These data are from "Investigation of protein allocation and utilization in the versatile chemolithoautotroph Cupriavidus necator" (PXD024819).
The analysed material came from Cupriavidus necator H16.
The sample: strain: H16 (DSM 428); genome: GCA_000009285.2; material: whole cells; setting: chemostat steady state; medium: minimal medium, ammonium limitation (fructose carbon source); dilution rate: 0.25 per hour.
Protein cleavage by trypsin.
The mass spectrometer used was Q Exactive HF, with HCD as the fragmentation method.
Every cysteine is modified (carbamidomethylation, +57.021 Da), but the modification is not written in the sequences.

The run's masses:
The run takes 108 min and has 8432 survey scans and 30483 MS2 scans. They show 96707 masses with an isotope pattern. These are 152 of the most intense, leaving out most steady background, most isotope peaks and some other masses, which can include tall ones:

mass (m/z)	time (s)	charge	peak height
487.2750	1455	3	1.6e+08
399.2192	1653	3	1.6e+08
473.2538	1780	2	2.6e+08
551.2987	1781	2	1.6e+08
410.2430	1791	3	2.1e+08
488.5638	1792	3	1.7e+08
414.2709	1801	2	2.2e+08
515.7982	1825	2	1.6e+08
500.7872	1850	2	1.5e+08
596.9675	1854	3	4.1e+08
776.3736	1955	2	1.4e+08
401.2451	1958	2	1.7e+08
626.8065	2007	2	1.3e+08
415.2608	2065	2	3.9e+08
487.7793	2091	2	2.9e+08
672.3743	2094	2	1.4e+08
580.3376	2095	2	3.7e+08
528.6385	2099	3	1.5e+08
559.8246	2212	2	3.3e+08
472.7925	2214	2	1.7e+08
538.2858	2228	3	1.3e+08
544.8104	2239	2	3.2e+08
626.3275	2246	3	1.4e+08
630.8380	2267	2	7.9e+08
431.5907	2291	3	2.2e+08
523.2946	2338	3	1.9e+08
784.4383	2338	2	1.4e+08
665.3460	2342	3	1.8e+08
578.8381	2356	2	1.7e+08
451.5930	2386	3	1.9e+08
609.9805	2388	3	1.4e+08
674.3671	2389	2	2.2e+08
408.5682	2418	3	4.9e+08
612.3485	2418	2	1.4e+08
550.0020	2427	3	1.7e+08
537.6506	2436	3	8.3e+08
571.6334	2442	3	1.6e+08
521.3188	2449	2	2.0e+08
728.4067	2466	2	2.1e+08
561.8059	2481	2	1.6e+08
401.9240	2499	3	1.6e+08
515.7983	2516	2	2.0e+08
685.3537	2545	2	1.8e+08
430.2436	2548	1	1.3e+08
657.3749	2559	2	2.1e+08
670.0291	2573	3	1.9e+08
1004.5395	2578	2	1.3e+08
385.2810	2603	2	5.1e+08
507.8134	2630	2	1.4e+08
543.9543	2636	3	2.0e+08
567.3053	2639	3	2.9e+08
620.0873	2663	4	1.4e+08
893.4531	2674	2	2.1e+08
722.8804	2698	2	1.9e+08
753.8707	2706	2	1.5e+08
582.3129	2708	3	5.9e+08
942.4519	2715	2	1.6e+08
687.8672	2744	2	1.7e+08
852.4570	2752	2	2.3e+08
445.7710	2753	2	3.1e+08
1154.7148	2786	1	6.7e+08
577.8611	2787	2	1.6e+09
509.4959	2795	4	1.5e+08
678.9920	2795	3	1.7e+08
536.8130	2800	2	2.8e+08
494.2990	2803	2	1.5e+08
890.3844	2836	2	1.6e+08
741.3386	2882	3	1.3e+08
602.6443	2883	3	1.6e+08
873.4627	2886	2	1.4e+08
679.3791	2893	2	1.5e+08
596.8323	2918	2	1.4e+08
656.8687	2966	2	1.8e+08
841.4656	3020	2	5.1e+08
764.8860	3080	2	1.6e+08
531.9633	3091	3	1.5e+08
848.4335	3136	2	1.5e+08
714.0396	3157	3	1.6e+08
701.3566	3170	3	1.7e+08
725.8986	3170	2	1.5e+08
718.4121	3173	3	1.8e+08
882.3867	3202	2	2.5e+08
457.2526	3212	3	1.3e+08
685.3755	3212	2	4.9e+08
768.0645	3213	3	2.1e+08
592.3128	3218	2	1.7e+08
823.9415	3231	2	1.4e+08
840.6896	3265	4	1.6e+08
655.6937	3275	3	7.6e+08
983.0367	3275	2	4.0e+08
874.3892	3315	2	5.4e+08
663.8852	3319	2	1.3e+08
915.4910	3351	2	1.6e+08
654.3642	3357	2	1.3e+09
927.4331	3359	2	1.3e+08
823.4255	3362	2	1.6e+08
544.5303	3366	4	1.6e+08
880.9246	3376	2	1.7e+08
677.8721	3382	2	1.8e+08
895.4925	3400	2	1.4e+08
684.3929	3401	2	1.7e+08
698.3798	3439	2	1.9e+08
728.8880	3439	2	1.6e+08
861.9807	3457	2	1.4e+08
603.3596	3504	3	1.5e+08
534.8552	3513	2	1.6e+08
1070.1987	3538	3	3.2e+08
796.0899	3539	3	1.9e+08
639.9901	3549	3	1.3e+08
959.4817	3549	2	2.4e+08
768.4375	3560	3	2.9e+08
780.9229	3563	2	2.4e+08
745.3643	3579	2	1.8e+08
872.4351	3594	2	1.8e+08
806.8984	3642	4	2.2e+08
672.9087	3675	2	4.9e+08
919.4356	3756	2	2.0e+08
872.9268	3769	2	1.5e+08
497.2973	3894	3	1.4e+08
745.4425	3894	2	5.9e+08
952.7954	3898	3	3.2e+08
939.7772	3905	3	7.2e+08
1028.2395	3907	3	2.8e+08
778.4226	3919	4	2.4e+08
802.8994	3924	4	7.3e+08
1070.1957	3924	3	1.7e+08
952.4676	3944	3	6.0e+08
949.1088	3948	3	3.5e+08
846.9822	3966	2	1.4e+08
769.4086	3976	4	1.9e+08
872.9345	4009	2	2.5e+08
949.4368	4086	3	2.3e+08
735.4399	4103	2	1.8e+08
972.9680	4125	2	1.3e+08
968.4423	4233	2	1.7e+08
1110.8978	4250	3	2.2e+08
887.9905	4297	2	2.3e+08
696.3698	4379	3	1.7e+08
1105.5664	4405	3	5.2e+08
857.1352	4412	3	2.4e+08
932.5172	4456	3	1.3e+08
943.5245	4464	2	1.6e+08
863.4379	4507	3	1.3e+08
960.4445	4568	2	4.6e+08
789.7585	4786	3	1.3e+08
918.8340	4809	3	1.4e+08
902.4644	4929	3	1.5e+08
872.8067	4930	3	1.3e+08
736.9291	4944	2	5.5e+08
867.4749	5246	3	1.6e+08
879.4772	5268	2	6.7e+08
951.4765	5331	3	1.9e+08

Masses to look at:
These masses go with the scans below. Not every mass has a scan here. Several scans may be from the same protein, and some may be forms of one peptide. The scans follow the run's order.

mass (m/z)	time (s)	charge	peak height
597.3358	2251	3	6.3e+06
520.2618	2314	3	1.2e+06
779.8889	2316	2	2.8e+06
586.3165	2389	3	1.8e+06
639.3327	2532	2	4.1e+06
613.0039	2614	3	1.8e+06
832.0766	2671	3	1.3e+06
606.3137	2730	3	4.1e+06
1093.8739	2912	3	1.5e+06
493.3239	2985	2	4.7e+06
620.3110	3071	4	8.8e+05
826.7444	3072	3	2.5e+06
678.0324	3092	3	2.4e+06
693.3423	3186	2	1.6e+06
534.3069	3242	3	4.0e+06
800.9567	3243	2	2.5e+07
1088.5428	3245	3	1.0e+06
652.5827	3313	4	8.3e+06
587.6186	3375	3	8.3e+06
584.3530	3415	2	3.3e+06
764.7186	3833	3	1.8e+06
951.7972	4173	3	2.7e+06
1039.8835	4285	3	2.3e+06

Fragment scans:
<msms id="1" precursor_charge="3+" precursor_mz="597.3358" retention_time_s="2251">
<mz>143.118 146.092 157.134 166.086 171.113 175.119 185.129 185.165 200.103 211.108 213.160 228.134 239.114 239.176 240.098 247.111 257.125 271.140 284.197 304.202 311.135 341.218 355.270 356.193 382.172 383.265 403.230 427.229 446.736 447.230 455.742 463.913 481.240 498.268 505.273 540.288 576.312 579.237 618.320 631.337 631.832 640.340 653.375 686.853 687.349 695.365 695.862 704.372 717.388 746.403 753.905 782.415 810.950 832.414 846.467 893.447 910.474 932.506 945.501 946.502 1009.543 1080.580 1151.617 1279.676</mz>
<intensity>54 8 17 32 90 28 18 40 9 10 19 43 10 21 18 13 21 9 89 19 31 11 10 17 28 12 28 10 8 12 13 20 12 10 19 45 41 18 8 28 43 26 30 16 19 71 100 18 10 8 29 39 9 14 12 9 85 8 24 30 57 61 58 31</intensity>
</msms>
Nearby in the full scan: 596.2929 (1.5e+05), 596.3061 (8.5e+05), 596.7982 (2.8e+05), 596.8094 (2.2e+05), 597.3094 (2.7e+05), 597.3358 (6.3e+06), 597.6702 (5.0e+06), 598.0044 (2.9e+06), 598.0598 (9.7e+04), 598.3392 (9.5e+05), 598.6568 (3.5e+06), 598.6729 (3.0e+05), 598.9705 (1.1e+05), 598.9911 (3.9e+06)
Possible identities:
- VAIVQQAAVQELHVER, firm
Protein: Ribonuclease G (cafA1, Q0KD66)
Peak identities:
143.118 → a_2
157.134 → int AI-28
171.113 → b_2
175.119 → y_1
185.129 → int AI
185.165 → int IV-28
200.103 → int QA
213.160 → int IV
228.134 → int VQ
257.125 → int QQ
271.140 → int QAA
284.197 → b_3
341.218 → int IVQ
355.270 → a_4
356.193 → int VQQ
383.265 → b_4
403.230 → y_3
427.229 → int VQQA
446.736 → y_7-18(2+)
447.230 → y_7-17(2+)
455.742 → y_7(2+)
505.273 → y_8(2+)
540.288 → y_4
576.312 → y_10(2+)
631.337 → y_11-18(2+)
631.832 → y_11-17(2+)
640.340 → y_11(2+)
653.375 → y_5
695.365 → y_12-18(2+)
695.862 → y_12-17(2+)
704.372 → y_12(2+)
753.905 → y_13(2+)
782.415 → y_6
893.447 → y_7-17
910.474 → y_7
1009.543 → y_8
1080.580 → y_9
1151.617 → y_10
1279.676 → y_11

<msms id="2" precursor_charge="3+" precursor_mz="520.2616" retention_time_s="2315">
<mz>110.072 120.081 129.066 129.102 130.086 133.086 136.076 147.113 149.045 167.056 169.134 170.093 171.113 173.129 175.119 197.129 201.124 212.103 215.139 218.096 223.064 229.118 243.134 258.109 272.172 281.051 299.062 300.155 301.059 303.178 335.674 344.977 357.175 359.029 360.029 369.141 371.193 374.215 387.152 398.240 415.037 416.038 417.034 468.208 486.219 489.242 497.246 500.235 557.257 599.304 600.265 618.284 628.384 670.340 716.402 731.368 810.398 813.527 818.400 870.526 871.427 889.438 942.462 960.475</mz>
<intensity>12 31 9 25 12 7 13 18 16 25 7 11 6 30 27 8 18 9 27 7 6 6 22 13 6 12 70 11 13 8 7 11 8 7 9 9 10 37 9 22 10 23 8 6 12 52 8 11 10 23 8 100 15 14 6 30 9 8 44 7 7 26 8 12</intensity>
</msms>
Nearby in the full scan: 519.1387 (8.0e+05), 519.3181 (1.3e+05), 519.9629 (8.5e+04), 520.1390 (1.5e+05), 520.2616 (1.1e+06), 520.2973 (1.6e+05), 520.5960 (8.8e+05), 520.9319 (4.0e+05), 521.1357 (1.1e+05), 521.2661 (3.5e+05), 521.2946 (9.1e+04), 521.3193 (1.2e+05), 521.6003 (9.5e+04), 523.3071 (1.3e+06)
Possible identities:
- IEGAEVAASLEDAQR, firm
Protein: Dihydrofolate reductase (folA2, Q0K888)
Peak identities:
129.066 → int GA
171.113 → int VA
173.129 → int SL-28
175.119 → y_1
201.124 → int SL
215.139 → a_2
229.118 → int EV
243.134 → b_2
258.109 → int EGA
300.155 → b_3
303.178 → y_2
357.175 → int GAEV
371.193 → b_4
374.215 → y_3
387.152 → int EGAE
489.242 → y_4
500.235 → b_5
599.304 → b_6
618.284 → y_5
670.340 → b_7
731.368 → y_6
810.398 → b_9-18
818.400 → y_7
871.427 → y_8-18
889.438 → y_8
942.462 → y_9-18
960.475 → y_9

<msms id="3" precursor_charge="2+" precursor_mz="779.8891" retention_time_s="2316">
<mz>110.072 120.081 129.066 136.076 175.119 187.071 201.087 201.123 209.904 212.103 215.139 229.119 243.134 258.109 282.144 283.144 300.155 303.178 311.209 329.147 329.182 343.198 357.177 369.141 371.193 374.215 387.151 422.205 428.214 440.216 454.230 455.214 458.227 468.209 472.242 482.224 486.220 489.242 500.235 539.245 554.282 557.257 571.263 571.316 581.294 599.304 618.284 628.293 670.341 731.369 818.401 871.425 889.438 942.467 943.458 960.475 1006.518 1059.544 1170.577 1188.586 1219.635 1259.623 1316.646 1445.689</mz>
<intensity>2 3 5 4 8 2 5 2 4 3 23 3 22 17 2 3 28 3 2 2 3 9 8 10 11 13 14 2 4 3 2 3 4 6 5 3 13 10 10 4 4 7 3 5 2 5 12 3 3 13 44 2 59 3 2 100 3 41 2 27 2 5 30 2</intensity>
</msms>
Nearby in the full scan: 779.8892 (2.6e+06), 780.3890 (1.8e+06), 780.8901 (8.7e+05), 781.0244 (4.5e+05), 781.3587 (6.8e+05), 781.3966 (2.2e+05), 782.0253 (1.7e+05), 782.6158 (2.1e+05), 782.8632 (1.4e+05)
Same neutral mass as scan 2, in a different charge state and at about the same time. The peaks in common include scan 2's y_2, y_3, y_4, y_5, y_6, y_7, y_8 and y_9.
Possible identities:
- IEGAEVAASLEDAQR, firm
Protein: Dihydrofolate reductase (folA2, Q0K888)
Peak identities:
129.066 → int GA
175.119 → y_1
187.071 → int EG
201.087 → int AE
201.123 → int SL
215.139 → a_2
229.119 → int EV
243.134 → b_2
258.109 → int EGA
282.144 → b_3-18
300.155 → b_3
303.178 → y_2
329.182 → int VAAS
343.198 → a_4
357.177 → int GAEV
371.193 → b_4
374.215 → y_3
387.151 → int EGAE
472.242 → a_5
482.224 → b_5-18
489.242 → y_4
500.235 → b_5
581.294 → b_6-18
599.304 → b_6
618.284 → y_5
670.341 → b_7
731.369 → y_6
818.401 → y_7
871.425 → y_8-18
889.438 → y_8
942.467 → y_9-18
960.475 → y_9
1059.544 → y_10
1170.577 → y_11-18
1188.586 → y_11
1259.623 → y_12
1316.646 → y_13
1445.689 → y_14

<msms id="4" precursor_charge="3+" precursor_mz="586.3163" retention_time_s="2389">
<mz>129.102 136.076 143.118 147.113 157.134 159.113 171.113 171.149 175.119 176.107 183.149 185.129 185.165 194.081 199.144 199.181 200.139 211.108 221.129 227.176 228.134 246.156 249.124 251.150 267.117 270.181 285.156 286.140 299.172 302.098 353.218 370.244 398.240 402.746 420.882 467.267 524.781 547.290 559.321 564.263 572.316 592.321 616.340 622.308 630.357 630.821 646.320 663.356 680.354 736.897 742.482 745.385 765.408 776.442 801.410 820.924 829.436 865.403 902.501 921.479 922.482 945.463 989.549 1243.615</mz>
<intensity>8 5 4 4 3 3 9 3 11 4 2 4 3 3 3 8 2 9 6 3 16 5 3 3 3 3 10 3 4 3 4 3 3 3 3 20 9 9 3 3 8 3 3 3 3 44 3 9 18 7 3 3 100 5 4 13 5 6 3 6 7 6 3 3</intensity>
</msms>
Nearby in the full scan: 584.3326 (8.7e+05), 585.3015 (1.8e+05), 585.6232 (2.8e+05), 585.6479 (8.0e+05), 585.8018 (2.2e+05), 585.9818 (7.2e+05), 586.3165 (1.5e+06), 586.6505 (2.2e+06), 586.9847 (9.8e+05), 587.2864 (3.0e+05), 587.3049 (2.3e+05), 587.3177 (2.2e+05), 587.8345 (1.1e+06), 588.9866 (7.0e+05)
Possible identities:
- VQGLVPDDERGGFIVR, firm
Protein: Ribonuclease G (cafA1, Q0KD66)
Peak identities:
143.118 → int GL-28
171.113 → int GL
175.119 → y_1
200.139 → a_2
211.108 → b_2-17
228.134 → b_2
270.181 → int GLV
285.156 → b_3
299.172 → int QGL
370.244 → y_3-17
398.240 → b_4
402.746 → y_7(2+)
467.267 → y_8(2+)
524.781 → y_9(2+)
622.308 → y_11-17(2+)
630.821 → y_11(2+)
680.354 → y_12(2+)
736.897 → y_13(2+)
765.408 → y_14(2+)
820.924 → y_15-17(2+)
829.436 → y_15(2+)
1243.615 → y_11-17
Probable second peptide in the scan: GGHINLAILGAM[+15.9949]QVSEK (3+), giving y_1 147.113, b_6 592.321, b_7 663.356, b_8 776.442, y_8 865.403

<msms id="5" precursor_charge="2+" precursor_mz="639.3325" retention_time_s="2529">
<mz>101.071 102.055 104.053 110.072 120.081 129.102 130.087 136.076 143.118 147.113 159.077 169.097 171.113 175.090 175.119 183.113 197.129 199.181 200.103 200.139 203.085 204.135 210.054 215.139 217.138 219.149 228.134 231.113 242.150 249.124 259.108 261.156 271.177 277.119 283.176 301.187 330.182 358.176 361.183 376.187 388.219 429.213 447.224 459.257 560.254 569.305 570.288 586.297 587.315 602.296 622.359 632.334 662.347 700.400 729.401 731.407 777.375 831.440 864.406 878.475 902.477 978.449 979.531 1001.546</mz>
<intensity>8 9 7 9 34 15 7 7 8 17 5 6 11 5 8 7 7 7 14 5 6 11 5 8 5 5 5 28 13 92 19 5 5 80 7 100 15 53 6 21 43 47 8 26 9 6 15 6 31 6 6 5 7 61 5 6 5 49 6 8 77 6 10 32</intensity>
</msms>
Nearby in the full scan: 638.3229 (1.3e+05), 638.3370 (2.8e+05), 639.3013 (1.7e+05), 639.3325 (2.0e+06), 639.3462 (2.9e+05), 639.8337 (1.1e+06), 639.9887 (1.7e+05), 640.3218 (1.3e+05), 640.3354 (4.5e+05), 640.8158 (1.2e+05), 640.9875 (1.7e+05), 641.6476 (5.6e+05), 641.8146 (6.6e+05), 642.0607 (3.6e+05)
Possible identities:
- EFVAMLQASPGK, firm
Protein: Probable extra-cytoplasmic solute receptor (H16_A1360, Q0KBX3)
Peak identities:
101.071 → Imm-Q
102.055 → a_1
104.053 → Imm-M
120.081 → Imm-F
129.102 → y_1-18
130.087 → y_1-17
143.118 → int VA-28
147.113 → y_1
159.077 → int AS
171.113 → int VA
175.090 → int AM-28
200.103 → int QA
203.085 → int AM
204.135 → y_2
242.150 → int LQ
249.124 → a_2
259.108 → b_2-18
277.119 → b_2
283.176 → y_3-18
301.187 → y_3
358.176 → b_3-18
376.187 → b_3
388.219 → y_4
429.213 → b_4-18
447.224 → b_4
459.257 → y_5
560.254 → b_5-18
569.305 → y_6-18
570.288 → y_6-17
587.315 → y_6
700.400 → y_7
831.440 → y_8
902.477 → y_9
1001.546 → y_10

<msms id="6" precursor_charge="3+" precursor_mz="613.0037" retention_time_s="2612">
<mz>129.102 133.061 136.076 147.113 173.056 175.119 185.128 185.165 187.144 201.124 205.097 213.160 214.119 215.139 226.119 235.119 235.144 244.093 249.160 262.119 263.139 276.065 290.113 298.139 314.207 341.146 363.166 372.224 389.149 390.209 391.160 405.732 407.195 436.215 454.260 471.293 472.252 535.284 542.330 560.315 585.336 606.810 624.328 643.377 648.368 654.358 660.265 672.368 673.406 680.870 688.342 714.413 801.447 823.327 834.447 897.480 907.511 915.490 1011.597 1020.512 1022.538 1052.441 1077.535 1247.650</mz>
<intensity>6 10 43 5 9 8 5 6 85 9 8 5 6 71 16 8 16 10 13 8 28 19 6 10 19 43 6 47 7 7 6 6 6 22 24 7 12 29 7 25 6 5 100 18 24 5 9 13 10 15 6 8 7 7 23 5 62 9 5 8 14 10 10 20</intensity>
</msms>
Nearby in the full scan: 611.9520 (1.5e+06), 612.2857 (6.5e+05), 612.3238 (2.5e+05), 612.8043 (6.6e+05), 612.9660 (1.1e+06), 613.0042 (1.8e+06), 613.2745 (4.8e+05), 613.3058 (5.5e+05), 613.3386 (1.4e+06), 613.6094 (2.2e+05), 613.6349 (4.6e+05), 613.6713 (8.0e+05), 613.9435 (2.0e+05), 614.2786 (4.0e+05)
Possible identities:
- TLVYLPQDPHIGISQR, firm
Protein: Ribonuclease G (cafA1, Q0KD66)
Peak identities:
136.076 → Imm-Y
175.119 → y_1
185.165 → int LV-28
187.144 → a_2
201.124 → int IS
213.160 → int LV
215.139 → b_2
226.119 → int PQ
235.119 → int PH
235.144 → int VY-28
244.093 → int QD
263.139 → int VY
314.207 → b_3
341.146 → int PQD
390.209 → y_3
405.732 → y_7(2+)
454.260 → y_8(2+)
560.315 → y_5
624.328 → y_11(2+)
673.406 → y_6
680.870 → y_12(2+)
688.342 → int PQDPHI
907.511 → y_8
1022.538 → y_9
1247.650 → y_11
Probable second peptide in the scan: DCLAEAYVNSATAVPGAK (3+), giving y_1 147.113, b_2 276.065, y_4 372.224, b_3 389.149, y_5 471.293, y_6 542.330, y_7 643.377, b_6 660.265, y_8 714.413, y_9 801.447, b_7 823.327, y_10 915.490

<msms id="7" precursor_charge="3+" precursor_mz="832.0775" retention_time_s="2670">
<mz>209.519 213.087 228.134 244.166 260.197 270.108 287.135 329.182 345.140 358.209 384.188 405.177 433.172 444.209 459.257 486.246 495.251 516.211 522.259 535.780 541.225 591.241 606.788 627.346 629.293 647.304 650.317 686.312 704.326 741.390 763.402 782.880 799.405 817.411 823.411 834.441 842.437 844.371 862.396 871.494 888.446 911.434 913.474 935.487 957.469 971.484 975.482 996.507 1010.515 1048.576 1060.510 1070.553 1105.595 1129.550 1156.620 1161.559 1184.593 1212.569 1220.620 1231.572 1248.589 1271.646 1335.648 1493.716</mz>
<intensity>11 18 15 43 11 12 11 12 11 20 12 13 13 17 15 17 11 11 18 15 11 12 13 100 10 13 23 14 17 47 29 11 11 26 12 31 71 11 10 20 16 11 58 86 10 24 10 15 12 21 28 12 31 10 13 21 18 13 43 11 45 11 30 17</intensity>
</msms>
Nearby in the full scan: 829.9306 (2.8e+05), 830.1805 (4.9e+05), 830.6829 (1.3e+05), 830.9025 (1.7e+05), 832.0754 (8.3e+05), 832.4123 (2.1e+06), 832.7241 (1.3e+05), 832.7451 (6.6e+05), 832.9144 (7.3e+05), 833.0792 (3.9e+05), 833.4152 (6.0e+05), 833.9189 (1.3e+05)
Possible identities:
- SAPDGYTLGIATVSTM[+15.9949]ATNPATNPK, good
Protein: Probable extra-cytoplasmic solute receptor (H16_A1360, Q0KBX3)
Peak identities:
228.134 → a_3
244.166 → y_2
270.108 → int PDG
287.135 → int ATN
358.209 → y_3
384.188 → int ATNP
433.172 → int PDGY
459.257 → y_4
591.241 → b_6
627.346 → y_6
647.304 → int PDGYTL
741.390 → y_7
842.437 → y_8
862.396 → b_9
913.474 → y_9
957.469 → b_10-18
975.482 → b_10
996.507 → y_10-64
1060.510 → y_10
1129.550 → b_12-18
1161.559 → y_11
1184.593 → y_12-64
1231.572 → y_12-17
1248.589 → y_12

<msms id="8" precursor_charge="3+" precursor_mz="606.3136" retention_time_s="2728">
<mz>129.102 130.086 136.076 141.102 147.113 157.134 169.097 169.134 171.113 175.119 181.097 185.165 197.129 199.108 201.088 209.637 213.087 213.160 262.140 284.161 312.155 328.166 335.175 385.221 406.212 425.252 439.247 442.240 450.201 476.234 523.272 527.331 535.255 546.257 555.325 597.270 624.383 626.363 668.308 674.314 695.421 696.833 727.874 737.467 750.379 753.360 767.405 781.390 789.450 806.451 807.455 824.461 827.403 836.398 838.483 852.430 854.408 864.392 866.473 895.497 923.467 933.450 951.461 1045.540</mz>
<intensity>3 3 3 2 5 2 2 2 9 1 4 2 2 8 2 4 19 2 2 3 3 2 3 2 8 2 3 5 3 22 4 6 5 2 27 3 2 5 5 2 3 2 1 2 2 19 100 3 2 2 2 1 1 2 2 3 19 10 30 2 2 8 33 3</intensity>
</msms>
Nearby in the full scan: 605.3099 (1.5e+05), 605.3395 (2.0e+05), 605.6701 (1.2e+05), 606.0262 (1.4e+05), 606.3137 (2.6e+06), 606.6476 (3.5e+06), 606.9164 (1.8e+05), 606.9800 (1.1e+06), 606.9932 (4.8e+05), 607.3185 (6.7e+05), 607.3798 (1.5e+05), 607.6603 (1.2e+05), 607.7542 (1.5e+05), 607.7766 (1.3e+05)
Possible identities:
- RVEGLPDVPTFAEAGMK, firm
Protein: Probable extra-cytoplasmic solute receptor (H16_A1360, Q0KBX3)
Peak identities:
129.102 → y_1-18
130.086 → y_1-17
147.113 → y_1
169.134 → int VP-28
171.113 → int GL
181.097 → int PT-18
197.129 → int VP
199.108 → int PT
201.088 → int AE
213.087 → int PD
312.155 → int PDV
335.175 → y_3
385.221 → b_3
406.212 → y_4
442.240 → b_4
476.234 → y_9(2+)
527.331 → a_5
535.255 → y_5
546.257 → int PTFAE
555.325 → b_5
750.379 → b_7-17
753.360 → y_7
767.405 → b_7
781.390 → y_15(2+)
827.403 → b_16-17(2+)
836.398 → y_8-18
838.483 → a_8
854.408 → y_8
866.473 → b_8
933.450 → y_9-18
951.461 → y_9
Probable second peptide in the scan: RIINEPTAAALAFGMDK (3+), giving y_2 262.140, y_4 450.201, y_5 597.270, b_5 626.363, y_6 668.308, b_7 824.461, y_8 852.430, b_8 895.497, y_9 923.467

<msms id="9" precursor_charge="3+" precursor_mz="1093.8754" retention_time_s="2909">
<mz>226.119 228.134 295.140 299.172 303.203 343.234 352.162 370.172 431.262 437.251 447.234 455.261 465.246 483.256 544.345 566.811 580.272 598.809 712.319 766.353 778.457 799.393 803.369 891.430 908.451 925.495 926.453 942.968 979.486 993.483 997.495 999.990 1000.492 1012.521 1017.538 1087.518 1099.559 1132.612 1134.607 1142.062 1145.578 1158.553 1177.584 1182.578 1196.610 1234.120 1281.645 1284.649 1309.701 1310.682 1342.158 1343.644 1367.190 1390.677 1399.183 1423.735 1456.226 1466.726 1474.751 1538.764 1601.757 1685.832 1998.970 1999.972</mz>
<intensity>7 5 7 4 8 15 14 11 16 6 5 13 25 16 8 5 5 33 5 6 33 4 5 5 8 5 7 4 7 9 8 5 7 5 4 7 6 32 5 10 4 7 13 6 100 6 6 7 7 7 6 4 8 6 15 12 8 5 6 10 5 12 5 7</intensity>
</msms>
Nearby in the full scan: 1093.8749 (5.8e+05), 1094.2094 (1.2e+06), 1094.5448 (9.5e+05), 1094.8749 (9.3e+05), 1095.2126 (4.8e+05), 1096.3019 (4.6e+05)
Possible identities:
- GSGPALNDTLAGQVNAQFDNLPSSM[+15.9949]PHIQVGK, firm
Protein: Probable extra-cytoplasmic solute receptor (H16_A1360, Q0KBX3)
Peak identities:
226.119 → int GPA
228.134 → int LN
299.172 → int ALN
303.203 → y_3
352.162 → b_5-18
370.172 → b_5
431.262 → y_4
455.261 → a_6
465.246 → b_6-18
483.256 → b_6
544.345 → y_5
566.811 → y_11-64(2+)
580.272 → b_7-17
598.809 → y_11(2+)
778.457 → y_7
908.451 → b_10-18
925.495 → y_8
926.453 → b_10
942.968 → y_17(2+)
979.486 → b_11-18
997.495 → b_11
999.990 → y_18(2+)
1000.492 → y_18(2+) 13C
1012.521 → y_9
1099.559 → y_10
1132.612 → y_11-64
1142.062 → y_21(2+)
1145.578 → y_22-64(2+)
1177.584 → y_22(2+)
1182.578 → b_13
1196.610 → y_11
1234.120 → y_23(2+)
1281.645 → b_14
1284.649 → y_24(2+)
1309.701 → y_12
1342.158 → y_25(2+)
1367.190 → y_26-64(2+)
1390.677 → y_26-17(2+)
1399.183 → y_26(2+)
1423.735 → y_13
1466.726 → b_16
1538.764 → y_14
1685.832 → y_15
1998.970 → y_18
1999.972 → y_18 13C

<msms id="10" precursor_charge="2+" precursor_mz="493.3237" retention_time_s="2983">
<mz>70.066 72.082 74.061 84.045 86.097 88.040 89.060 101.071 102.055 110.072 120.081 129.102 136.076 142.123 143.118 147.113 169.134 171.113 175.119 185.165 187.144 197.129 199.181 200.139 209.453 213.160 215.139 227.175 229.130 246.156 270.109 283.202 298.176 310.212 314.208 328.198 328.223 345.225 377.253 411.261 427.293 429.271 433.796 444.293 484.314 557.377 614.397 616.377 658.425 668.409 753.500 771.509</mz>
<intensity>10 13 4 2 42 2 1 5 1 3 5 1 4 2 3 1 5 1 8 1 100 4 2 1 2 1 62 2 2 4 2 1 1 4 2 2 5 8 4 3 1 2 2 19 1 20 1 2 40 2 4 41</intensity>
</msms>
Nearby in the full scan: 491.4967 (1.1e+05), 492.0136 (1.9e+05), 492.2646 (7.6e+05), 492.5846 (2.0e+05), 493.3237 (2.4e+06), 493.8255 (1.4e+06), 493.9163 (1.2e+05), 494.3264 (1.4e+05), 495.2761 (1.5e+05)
Possible identities:
- TLLTLVVAR, firm
Protein: Dihydrofolate reductase (folA2, Q0K888)
Peak identities:
72.082 → Imm-V
74.061 → a_1
86.097 → Imm-L/I
143.118 → int VA-28
171.113 → int VA
175.119 → y_1
185.165 → int LV-28
187.144 → a_2
197.129 → b_2-18
199.181 → int LL-28
213.160 → int LV
215.139 → b_2
227.175 → int LL
229.130 → y_2-17
246.156 → y_2
310.212 → b_3-18
314.208 → int TLV
328.198 → y_3-17
328.223 → b_3
345.225 → y_3
377.253 → y_7-18(2+)
411.261 → b_4-18
427.293 → int LTLV
429.271 → b_4
433.796 → y_8-18(2+)
444.293 → y_4
484.314 → prec-18(2+)
557.377 → y_5
658.425 → y_6
753.500 → y_7-18
771.509 → y_7

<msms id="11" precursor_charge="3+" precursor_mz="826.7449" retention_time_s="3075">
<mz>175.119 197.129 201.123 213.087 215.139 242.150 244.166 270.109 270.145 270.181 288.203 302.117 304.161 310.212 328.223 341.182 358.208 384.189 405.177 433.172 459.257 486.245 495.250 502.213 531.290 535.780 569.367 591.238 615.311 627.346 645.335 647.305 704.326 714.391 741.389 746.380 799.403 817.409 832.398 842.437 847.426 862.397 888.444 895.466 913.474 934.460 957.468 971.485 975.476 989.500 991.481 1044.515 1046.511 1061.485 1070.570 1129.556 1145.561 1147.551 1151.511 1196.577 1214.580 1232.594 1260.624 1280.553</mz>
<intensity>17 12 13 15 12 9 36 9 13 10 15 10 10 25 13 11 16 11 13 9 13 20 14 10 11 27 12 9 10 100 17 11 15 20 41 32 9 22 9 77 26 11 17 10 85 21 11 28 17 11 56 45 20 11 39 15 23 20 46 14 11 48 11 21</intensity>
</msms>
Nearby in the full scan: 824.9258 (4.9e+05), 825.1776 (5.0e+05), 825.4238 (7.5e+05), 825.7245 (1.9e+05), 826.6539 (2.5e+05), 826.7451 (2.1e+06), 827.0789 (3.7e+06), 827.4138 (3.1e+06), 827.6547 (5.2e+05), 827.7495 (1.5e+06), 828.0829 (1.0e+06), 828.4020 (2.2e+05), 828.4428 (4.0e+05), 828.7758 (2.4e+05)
Relative to scan 7, this peptide measures about 16.00 Da lighter. Recurring here: scan 7's b_10, y_2, y_3, y_4, y_6, y_7, y_8 and y_9. Moved by the same mass: that scan's y_10 to 1044.515, y_11 to 1145.561, y_12 to 1232.594.
Possible identities:
- SAPDGYTLGIATVSTMATNPATNPK, firm
Protein: Probable extra-cytoplasmic solute receptor (H16_A1360, Q0KBX3)
Peak identities:
197.129 → int TL-18
201.123 → int TV
213.087 → int PD
215.139 → int TL
242.150 → int GIA
244.166 → y_2
270.109 → int PDG
270.145 → int PAT
341.182 → y_3-17
358.208 → y_3
384.189 → int ATNP
405.177 → int TMAT
433.172 → int PDGY
459.257 → y_4
591.238 → b_6
627.346 → y_6
647.305 → int PDGYTL
741.389 → y_7
842.437 → y_8
862.397 → b_9
895.466 → y_9-18
913.474 → y_9
957.468 → b_10-18
975.476 → b_10
1044.515 → y_10
1046.511 → b_11
1129.556 → b_12-18
1145.561 → y_11
1214.580 → y_12-18
1232.594 → y_12

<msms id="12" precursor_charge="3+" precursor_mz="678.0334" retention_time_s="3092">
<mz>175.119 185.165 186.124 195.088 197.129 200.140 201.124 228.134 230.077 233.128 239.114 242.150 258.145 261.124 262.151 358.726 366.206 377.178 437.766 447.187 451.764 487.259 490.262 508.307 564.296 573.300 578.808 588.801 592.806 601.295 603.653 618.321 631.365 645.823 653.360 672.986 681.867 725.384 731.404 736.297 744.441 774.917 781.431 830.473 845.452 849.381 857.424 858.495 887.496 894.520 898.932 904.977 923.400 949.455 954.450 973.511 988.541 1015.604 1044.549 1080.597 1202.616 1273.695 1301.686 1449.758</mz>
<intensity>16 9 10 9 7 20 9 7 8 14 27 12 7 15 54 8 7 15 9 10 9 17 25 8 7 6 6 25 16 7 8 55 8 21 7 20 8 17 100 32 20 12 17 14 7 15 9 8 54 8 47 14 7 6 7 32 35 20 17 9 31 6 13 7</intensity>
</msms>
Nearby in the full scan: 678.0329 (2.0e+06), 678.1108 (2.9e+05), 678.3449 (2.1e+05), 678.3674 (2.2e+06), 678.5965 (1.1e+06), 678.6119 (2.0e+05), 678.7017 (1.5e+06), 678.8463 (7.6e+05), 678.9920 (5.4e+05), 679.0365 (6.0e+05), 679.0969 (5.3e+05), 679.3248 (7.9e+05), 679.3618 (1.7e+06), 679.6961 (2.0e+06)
Possible identities:
- VLRDFINDATGVIQIDSR, firm
Protein: Ribonuclease G (cafA1, Q0KD66)
Peak identities:
175.119 → y_1
185.165 → a_2
200.140 → int IN-28
228.134 → int IN
230.077 → int ND
242.150 → int IQ
258.145 → int TGV
262.151 → y_2
366.206 → y_6(2+)
377.178 → y_3
487.259 → b_8(2+)
490.262 → y_4
564.296 → b_10-18(2+)
573.300 → b_10(2+)
592.806 → b_11-18(2+)
601.295 → y_5-17
618.321 → y_5
731.404 → y_6
744.441 → b_6
830.473 → y_7
887.496 → y_8
973.511 → b_8
988.541 → y_9
1044.549 → b_9
1202.616 → b_11
1273.695 → a_12
1301.686 → b_12

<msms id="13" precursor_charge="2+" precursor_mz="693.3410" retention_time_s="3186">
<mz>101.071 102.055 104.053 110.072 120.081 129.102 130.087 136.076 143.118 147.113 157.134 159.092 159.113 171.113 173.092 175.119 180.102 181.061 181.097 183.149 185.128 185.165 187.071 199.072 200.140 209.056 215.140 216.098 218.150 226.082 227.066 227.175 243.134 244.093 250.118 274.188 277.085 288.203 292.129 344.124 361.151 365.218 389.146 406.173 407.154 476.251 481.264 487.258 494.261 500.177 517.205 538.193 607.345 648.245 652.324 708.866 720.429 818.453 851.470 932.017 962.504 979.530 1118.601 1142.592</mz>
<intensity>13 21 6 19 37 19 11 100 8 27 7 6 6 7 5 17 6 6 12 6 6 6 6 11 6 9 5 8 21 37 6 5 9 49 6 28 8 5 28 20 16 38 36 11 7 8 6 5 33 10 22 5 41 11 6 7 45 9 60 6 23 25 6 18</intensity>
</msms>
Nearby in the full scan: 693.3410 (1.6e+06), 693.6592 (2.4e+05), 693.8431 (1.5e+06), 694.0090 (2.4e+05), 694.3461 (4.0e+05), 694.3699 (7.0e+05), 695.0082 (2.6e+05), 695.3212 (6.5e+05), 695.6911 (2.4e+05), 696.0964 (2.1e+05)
Possible identities:
- ENYQMLLEFAK, firm
Protein: Ribonuclease G (cafA1, Q0KD66)
Peak identities:
101.071 → Imm-Q
102.055 → a_1
104.053 → Imm-M
120.081 → Imm-F
129.102 → y_1-18
130.087 → y_1-17
136.076 → Imm-Y
147.113 → y_1
200.140 → y_2-18
215.140 → int LE-28
216.098 → a_2
218.150 → y_2
226.082 → b_2-18
227.066 → b_2-17
227.175 → int LL
243.134 → int LE
244.093 → b_2
292.129 → int YQ
365.218 → y_3
389.146 → b_3-18
406.173 → int NYQ
407.154 → b_3
476.251 → y_4-18
481.264 → y_8-18(2+)
487.258 → int MLLE
494.261 → y_4
517.205 → b_4-18
607.345 → y_5
648.245 → b_5-18
720.429 → y_6
851.470 → y_7
962.504 → y_8-17
979.530 → y_8
1142.592 → y_9

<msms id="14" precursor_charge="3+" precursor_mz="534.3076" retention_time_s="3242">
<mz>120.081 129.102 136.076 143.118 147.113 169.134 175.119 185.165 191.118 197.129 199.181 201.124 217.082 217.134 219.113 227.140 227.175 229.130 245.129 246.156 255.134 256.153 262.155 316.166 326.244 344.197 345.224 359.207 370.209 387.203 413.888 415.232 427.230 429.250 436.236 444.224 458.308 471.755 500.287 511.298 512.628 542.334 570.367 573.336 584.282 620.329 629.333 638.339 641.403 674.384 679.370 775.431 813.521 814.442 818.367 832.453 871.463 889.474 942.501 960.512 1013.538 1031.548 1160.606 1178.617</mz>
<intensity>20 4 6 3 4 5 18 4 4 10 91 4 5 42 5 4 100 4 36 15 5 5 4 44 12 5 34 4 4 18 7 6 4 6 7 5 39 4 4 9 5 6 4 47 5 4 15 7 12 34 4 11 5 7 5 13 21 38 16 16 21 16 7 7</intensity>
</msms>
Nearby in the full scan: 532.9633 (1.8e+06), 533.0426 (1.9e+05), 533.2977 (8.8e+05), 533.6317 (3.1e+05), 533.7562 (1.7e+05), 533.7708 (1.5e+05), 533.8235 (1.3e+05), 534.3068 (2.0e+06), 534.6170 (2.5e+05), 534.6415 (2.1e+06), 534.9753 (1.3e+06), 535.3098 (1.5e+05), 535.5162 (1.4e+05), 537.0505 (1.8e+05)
Possible identities:
- LIVPFAAGGTTDIVAR, firm
Protein: Probable extra-cytoplasmic solute receptor (H16_A1360, Q0KBX3)
Peak identities:
120.081 → Imm-F
169.134 → int VP-28
175.119 → y_1
191.118 → int FA-28
197.129 → int VP
199.181 → a_2
217.082 → int TD
217.134 → int PF-28
219.113 → int FA
227.175 → b_2
229.130 → y_2-17
245.129 → int PF
246.156 → y_2
316.166 → int PFA
326.244 → b_3
344.197 → int VPF
345.224 → y_3
387.203 → int PFAA
415.232 → int VPFA
436.236 → y_9-18(2+)
444.224 → int PFAAG
458.308 → y_4
471.755 → y_10-18(2+)
570.367 → b_5
573.336 → y_5
629.333 → y_13-18(2+)
638.339 → y_13(2+)
641.403 → b_6
674.384 → y_6
775.431 → y_7
814.442 → y_8-18
832.453 → y_8
871.463 → y_9-18
889.474 → y_9
942.501 → y_10-18
960.512 → y_10
1013.538 → y_11-18
1031.548 → y_11
1160.606 → y_12-18
1178.617 → y_12

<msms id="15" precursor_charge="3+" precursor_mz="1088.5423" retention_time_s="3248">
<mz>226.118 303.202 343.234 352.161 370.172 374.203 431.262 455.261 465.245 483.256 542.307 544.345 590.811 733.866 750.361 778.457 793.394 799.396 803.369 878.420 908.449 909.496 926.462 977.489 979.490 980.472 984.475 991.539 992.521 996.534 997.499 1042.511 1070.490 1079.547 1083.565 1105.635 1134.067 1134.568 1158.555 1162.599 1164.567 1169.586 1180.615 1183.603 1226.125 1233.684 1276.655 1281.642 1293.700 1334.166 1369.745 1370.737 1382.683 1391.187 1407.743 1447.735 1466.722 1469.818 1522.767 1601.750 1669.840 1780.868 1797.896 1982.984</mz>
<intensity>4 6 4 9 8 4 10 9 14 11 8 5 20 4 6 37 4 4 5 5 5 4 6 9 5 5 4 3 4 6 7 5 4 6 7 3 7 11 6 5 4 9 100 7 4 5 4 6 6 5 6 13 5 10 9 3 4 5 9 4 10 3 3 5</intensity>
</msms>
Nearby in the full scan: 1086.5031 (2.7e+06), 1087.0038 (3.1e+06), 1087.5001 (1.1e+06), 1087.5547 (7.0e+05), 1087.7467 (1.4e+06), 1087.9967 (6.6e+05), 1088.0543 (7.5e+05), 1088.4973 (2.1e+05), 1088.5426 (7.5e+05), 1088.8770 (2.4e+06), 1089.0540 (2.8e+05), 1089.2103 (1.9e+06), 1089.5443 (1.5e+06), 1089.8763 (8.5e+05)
Compared with scan 9, this peptide measures about 16.00 Da lighter. Shared peaks include scan 9's b_10, b_11, b_14, b_16, y_3, y_4, y_5 and y_7. Shifted by that mass, divided by the ion's charge: scan 9's y_8 to 909.496, y_9 to 996.534, y_10 to 1083.565, y_11 to 1180.615, y_11(2+) to 590.811.
Possible identities:
- GSGPALNDTLAGQVNAQFDNLPSSMPHIQVGK, firm
Protein: Probable extra-cytoplasmic solute receptor (H16_A1360, Q0KBX3)
Peak identities:
226.118 → int GPA
303.202 → y_3
352.161 → b_5-18
370.172 → b_5
431.262 → y_4
455.261 → a_6
465.245 → b_6-18
483.256 → b_6
544.345 → y_5
590.811 → y_11(2+)
778.457 → y_7
908.449 → b_10-18
909.496 → y_8
926.462 → b_10
979.490 → b_11-18
980.472 → b_11-17
996.534 → y_9
997.499 → b_11
1083.565 → y_10
1134.067 → y_21(2+)
1134.568 → y_21(2+) 13C
1162.599 → y_11-18
1164.567 → b_13-18
1169.586 → y_22(2+)
1180.615 → y_11
1226.125 → y_23(2+)
1276.655 → y_24(2+)
1281.642 → b_14
1293.700 → y_12
1334.166 → y_25(2+)
1382.683 → y_26-17(2+)
1391.187 → y_26(2+)
1407.743 → y_13
1447.735 → y_27(2+)
1466.722 → b_16
1522.767 → y_14
1669.840 → y_15
1780.868 → y_16-17
1797.896 → y_16
1982.984 → y_18

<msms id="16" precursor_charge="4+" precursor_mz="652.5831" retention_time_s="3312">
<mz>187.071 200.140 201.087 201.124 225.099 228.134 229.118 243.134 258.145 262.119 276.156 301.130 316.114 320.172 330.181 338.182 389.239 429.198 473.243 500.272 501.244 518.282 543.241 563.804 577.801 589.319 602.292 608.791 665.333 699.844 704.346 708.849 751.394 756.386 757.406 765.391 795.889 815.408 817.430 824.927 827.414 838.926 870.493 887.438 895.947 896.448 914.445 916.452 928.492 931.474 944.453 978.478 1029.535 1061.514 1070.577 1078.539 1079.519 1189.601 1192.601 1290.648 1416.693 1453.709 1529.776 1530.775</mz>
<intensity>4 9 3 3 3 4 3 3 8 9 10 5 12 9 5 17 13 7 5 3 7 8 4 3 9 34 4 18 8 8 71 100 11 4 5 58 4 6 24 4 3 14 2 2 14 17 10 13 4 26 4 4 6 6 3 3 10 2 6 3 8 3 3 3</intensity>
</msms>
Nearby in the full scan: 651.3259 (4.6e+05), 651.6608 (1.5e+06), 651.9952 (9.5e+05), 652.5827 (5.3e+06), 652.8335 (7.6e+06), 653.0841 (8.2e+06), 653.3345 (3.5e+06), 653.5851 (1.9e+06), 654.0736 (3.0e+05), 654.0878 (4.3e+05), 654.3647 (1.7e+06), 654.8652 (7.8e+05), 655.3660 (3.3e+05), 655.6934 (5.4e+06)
Possible identities:
- LSHYTGERPIFDLFNIDAEIEK, firm
Protein: Ribonuclease G (cafA1, Q0KD66)
Peak identities:
187.071 → int GE
200.140 → int NI-28
201.087 → int AE
201.124 → b_2
225.099 → int SH
228.134 → int NI
229.118 → int DL
243.134 → int EI
258.145 → y_2-18
262.119 → int FN
276.156 → y_2
301.130 → int HY
316.114 → int DAE
320.172 → b_3-18
338.182 → b_3
389.239 → y_3
429.198 → int IDAE
473.243 → int PIFD
500.272 → y_4-18
501.244 → b_4
518.282 → y_4
577.801 → b_10(2+)
589.319 → y_5
602.292 → b_5
699.844 → b_12-18(2+)
704.346 → y_6
708.849 → b_12(2+)
756.386 → b_13-18(2+)
765.391 → b_13(2+)
817.430 → y_7
838.926 → b_14(2+)
887.438 → b_15-17(2+)
895.947 → b_15(2+)
896.448 → b_15(2+) 13C
914.445 → y_8-17
931.474 → y_8
944.453 → b_8
1061.514 → y_9-17
1078.539 → y_9
1416.693 → b_12
1453.709 → y_12
1529.776 → b_13
1530.775 → b_13 13C

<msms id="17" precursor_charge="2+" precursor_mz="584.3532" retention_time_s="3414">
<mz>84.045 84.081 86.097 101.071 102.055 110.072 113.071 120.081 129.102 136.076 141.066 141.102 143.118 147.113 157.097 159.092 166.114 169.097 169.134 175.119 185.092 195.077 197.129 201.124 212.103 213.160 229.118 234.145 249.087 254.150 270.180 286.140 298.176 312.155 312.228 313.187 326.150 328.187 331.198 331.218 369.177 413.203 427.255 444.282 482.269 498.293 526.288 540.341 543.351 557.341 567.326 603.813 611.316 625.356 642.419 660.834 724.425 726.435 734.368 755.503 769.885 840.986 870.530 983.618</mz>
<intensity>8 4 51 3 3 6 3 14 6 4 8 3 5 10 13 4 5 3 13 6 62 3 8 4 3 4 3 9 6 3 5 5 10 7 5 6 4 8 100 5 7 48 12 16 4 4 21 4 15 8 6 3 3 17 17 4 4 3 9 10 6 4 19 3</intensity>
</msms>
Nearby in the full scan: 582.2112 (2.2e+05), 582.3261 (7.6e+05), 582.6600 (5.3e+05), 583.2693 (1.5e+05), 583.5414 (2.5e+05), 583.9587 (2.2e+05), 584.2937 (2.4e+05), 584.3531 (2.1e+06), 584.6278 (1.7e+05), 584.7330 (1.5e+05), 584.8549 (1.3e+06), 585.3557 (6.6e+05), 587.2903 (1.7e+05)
Possible identities: unassigned

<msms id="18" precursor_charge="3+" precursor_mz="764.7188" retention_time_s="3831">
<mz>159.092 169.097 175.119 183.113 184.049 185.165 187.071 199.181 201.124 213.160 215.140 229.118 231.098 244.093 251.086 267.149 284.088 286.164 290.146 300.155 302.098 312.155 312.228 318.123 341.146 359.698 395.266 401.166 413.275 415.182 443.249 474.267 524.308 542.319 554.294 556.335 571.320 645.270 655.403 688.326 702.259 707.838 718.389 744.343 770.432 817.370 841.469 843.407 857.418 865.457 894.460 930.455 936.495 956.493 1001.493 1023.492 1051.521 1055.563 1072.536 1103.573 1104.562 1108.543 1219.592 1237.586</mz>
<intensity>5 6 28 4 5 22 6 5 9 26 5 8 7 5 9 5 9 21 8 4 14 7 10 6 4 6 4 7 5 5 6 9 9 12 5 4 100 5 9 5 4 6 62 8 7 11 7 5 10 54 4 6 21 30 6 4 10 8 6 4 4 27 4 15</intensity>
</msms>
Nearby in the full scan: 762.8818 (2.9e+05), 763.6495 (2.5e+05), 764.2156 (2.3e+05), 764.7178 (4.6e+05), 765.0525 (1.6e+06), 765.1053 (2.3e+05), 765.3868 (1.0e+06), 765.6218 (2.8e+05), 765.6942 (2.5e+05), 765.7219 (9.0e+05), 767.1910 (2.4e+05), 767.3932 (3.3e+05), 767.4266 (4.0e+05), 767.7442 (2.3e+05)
Possible identities:
- LVVTEIDADVEGDAFFPAIDR, firm
Protein: Dihydrofolate reductase (folA2, Q0K888)
Peak identities:
169.097 → int PA
175.119 → y_1
183.113 → int VT-18
185.165 → a_2
187.071 → int DA
201.124 → int VT
213.160 → b_2
229.118 → int ID
231.098 → int TE
244.093 → int GDA
286.164 → y_5(2+)
290.146 → y_2
300.155 → int IDA
302.098 → int DAD
312.228 → b_3
359.698 → y_6(2+)
395.266 → b_4-18
401.166 → int DADV
413.275 → b_4
415.182 → int IDAD
443.249 → int VTEI
474.267 → y_4
524.308 → b_5-18
542.319 → b_5
554.294 → y_5-17
571.320 → y_5
655.403 → b_6
718.389 → y_6
770.432 → b_7
841.469 → b_8
865.457 → y_7
936.495 → y_8
956.493 → b_9
1051.521 → y_9
1055.563 → b_10
1108.543 → y_10
1237.586 → y_11

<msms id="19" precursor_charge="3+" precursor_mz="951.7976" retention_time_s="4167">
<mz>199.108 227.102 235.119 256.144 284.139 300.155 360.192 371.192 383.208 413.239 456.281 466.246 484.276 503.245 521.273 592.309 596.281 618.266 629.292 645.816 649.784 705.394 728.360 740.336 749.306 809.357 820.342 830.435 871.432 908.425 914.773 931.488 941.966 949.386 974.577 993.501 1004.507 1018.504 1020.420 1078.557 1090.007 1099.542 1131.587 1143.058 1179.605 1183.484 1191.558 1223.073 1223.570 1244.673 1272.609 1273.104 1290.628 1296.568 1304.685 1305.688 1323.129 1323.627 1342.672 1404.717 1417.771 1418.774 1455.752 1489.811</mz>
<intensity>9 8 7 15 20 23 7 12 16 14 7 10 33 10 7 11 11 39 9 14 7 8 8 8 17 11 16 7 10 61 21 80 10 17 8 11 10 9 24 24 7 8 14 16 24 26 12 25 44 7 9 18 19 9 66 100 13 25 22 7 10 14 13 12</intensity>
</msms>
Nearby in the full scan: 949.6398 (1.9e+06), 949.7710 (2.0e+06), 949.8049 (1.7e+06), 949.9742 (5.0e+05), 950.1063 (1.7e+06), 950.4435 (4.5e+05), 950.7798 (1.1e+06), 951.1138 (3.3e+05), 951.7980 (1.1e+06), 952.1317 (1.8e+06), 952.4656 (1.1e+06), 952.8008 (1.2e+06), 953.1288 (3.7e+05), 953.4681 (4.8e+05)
Possible identities:
- LCVGAEQIFLIGGAQLYAEAMPCADR, good
Protein: Dihydrofolate reductase (folA2, Q0K888)
Peak identities:
618.266 → y_5
740.336 → b_7-18
749.306 → y_6
820.342 → y_7
871.432 → b_8
949.386 → y_8
1018.504 → b_9
1020.420 → y_9
1131.587 → b_10
1183.484 → y_10
1244.673 → b_11
1290.628 → y_24(2+)
1296.568 → y_11

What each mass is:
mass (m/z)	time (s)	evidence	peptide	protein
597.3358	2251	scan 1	VAIVQQAAVQELHVER	cafA1
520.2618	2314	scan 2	IEGAEVAASLEDAQR	folA2
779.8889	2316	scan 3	IEGAEVAASLEDAQR	folA2
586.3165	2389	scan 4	VQGLVPDDERGGFIVR	cafA1
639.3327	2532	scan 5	EFVAMLQASPGK	Probable extra-cytoplasmic solute receptor (Q0KBX3)
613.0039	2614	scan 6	TLVYLPQDPHIGISQR	cafA1
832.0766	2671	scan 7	SAPDGYTLGIATVSTM[+15.9949]ATNPATNPK	Probable extra-cytoplasmic solute receptor (Q0KBX3)
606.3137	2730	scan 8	RVEGLPDVPTFAEAGMK	Probable extra-cytoplasmic solute receptor (Q0KBX3)
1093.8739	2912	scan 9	GSGPALNDTLAGQVNAQFDNLPSSM[+15.9949]PHIQVGK	Probable extra-cytoplasmic solute receptor (Q0KBX3)
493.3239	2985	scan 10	TLLTLVVAR	folA2
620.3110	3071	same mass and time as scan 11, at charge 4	SAPDGYTLGIATVSTMATNPATNPK	Probable extra-cytoplasmic solute receptor (Q0KBX3)
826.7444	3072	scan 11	SAPDGYTLGIATVSTMATNPATNPK	Probable extra-cytoplasmic solute receptor (Q0KBX3)
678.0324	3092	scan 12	VLRDFINDATGVIQIDSR	cafA1
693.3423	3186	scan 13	ENYQMLLEFAK	cafA1
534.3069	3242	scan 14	LIVPFAAGGTTDIVAR	Probable extra-cytoplasmic solute receptor (Q0KBX3)
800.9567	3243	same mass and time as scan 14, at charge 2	LIVPFAAGGTTDIVAR	Probable extra-cytoplasmic solute receptor (Q0KBX3)
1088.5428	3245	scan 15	GSGPALNDTLAGQVNAQFDNLPSSMPHIQVGK	Probable extra-cytoplasmic solute receptor (Q0KBX3)
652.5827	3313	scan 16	LSHYTGERPIFDLFNIDAEIEK	cafA1
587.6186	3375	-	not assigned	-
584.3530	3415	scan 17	not assigned	-
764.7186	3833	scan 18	LVVTEIDADVEGDAFFPAIDR	folA2
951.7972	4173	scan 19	LCVGAEQIFLIGGAQLYAEAMPCADR	folA2
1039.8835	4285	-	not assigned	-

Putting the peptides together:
- Scans 1, 4, 6, 12, 13 and 16: 6 peptides of Ribonuclease G (cafA1, Q0KD66). These scans cover residues 16-31, 126-141, 155-170, 218-246 and 256-277 of its 488 residues.
- Scans 2, 3, 10, 18 and 19: 4 peptides of Dihydrofolate reductase (folA2, Q0K888). These scans cover residues 2-10 and 72-133 of its 166 residues.
- Scans 5, 7, 8, 9, 11, 14 and 15: 5 peptides of Probable extra-cytoplasmic solute receptor (H16_A1360, Q0KBX3). These scans cover residues 43-58, 92-116, 151-162, 196-227 and 238-254 of its 333 residues.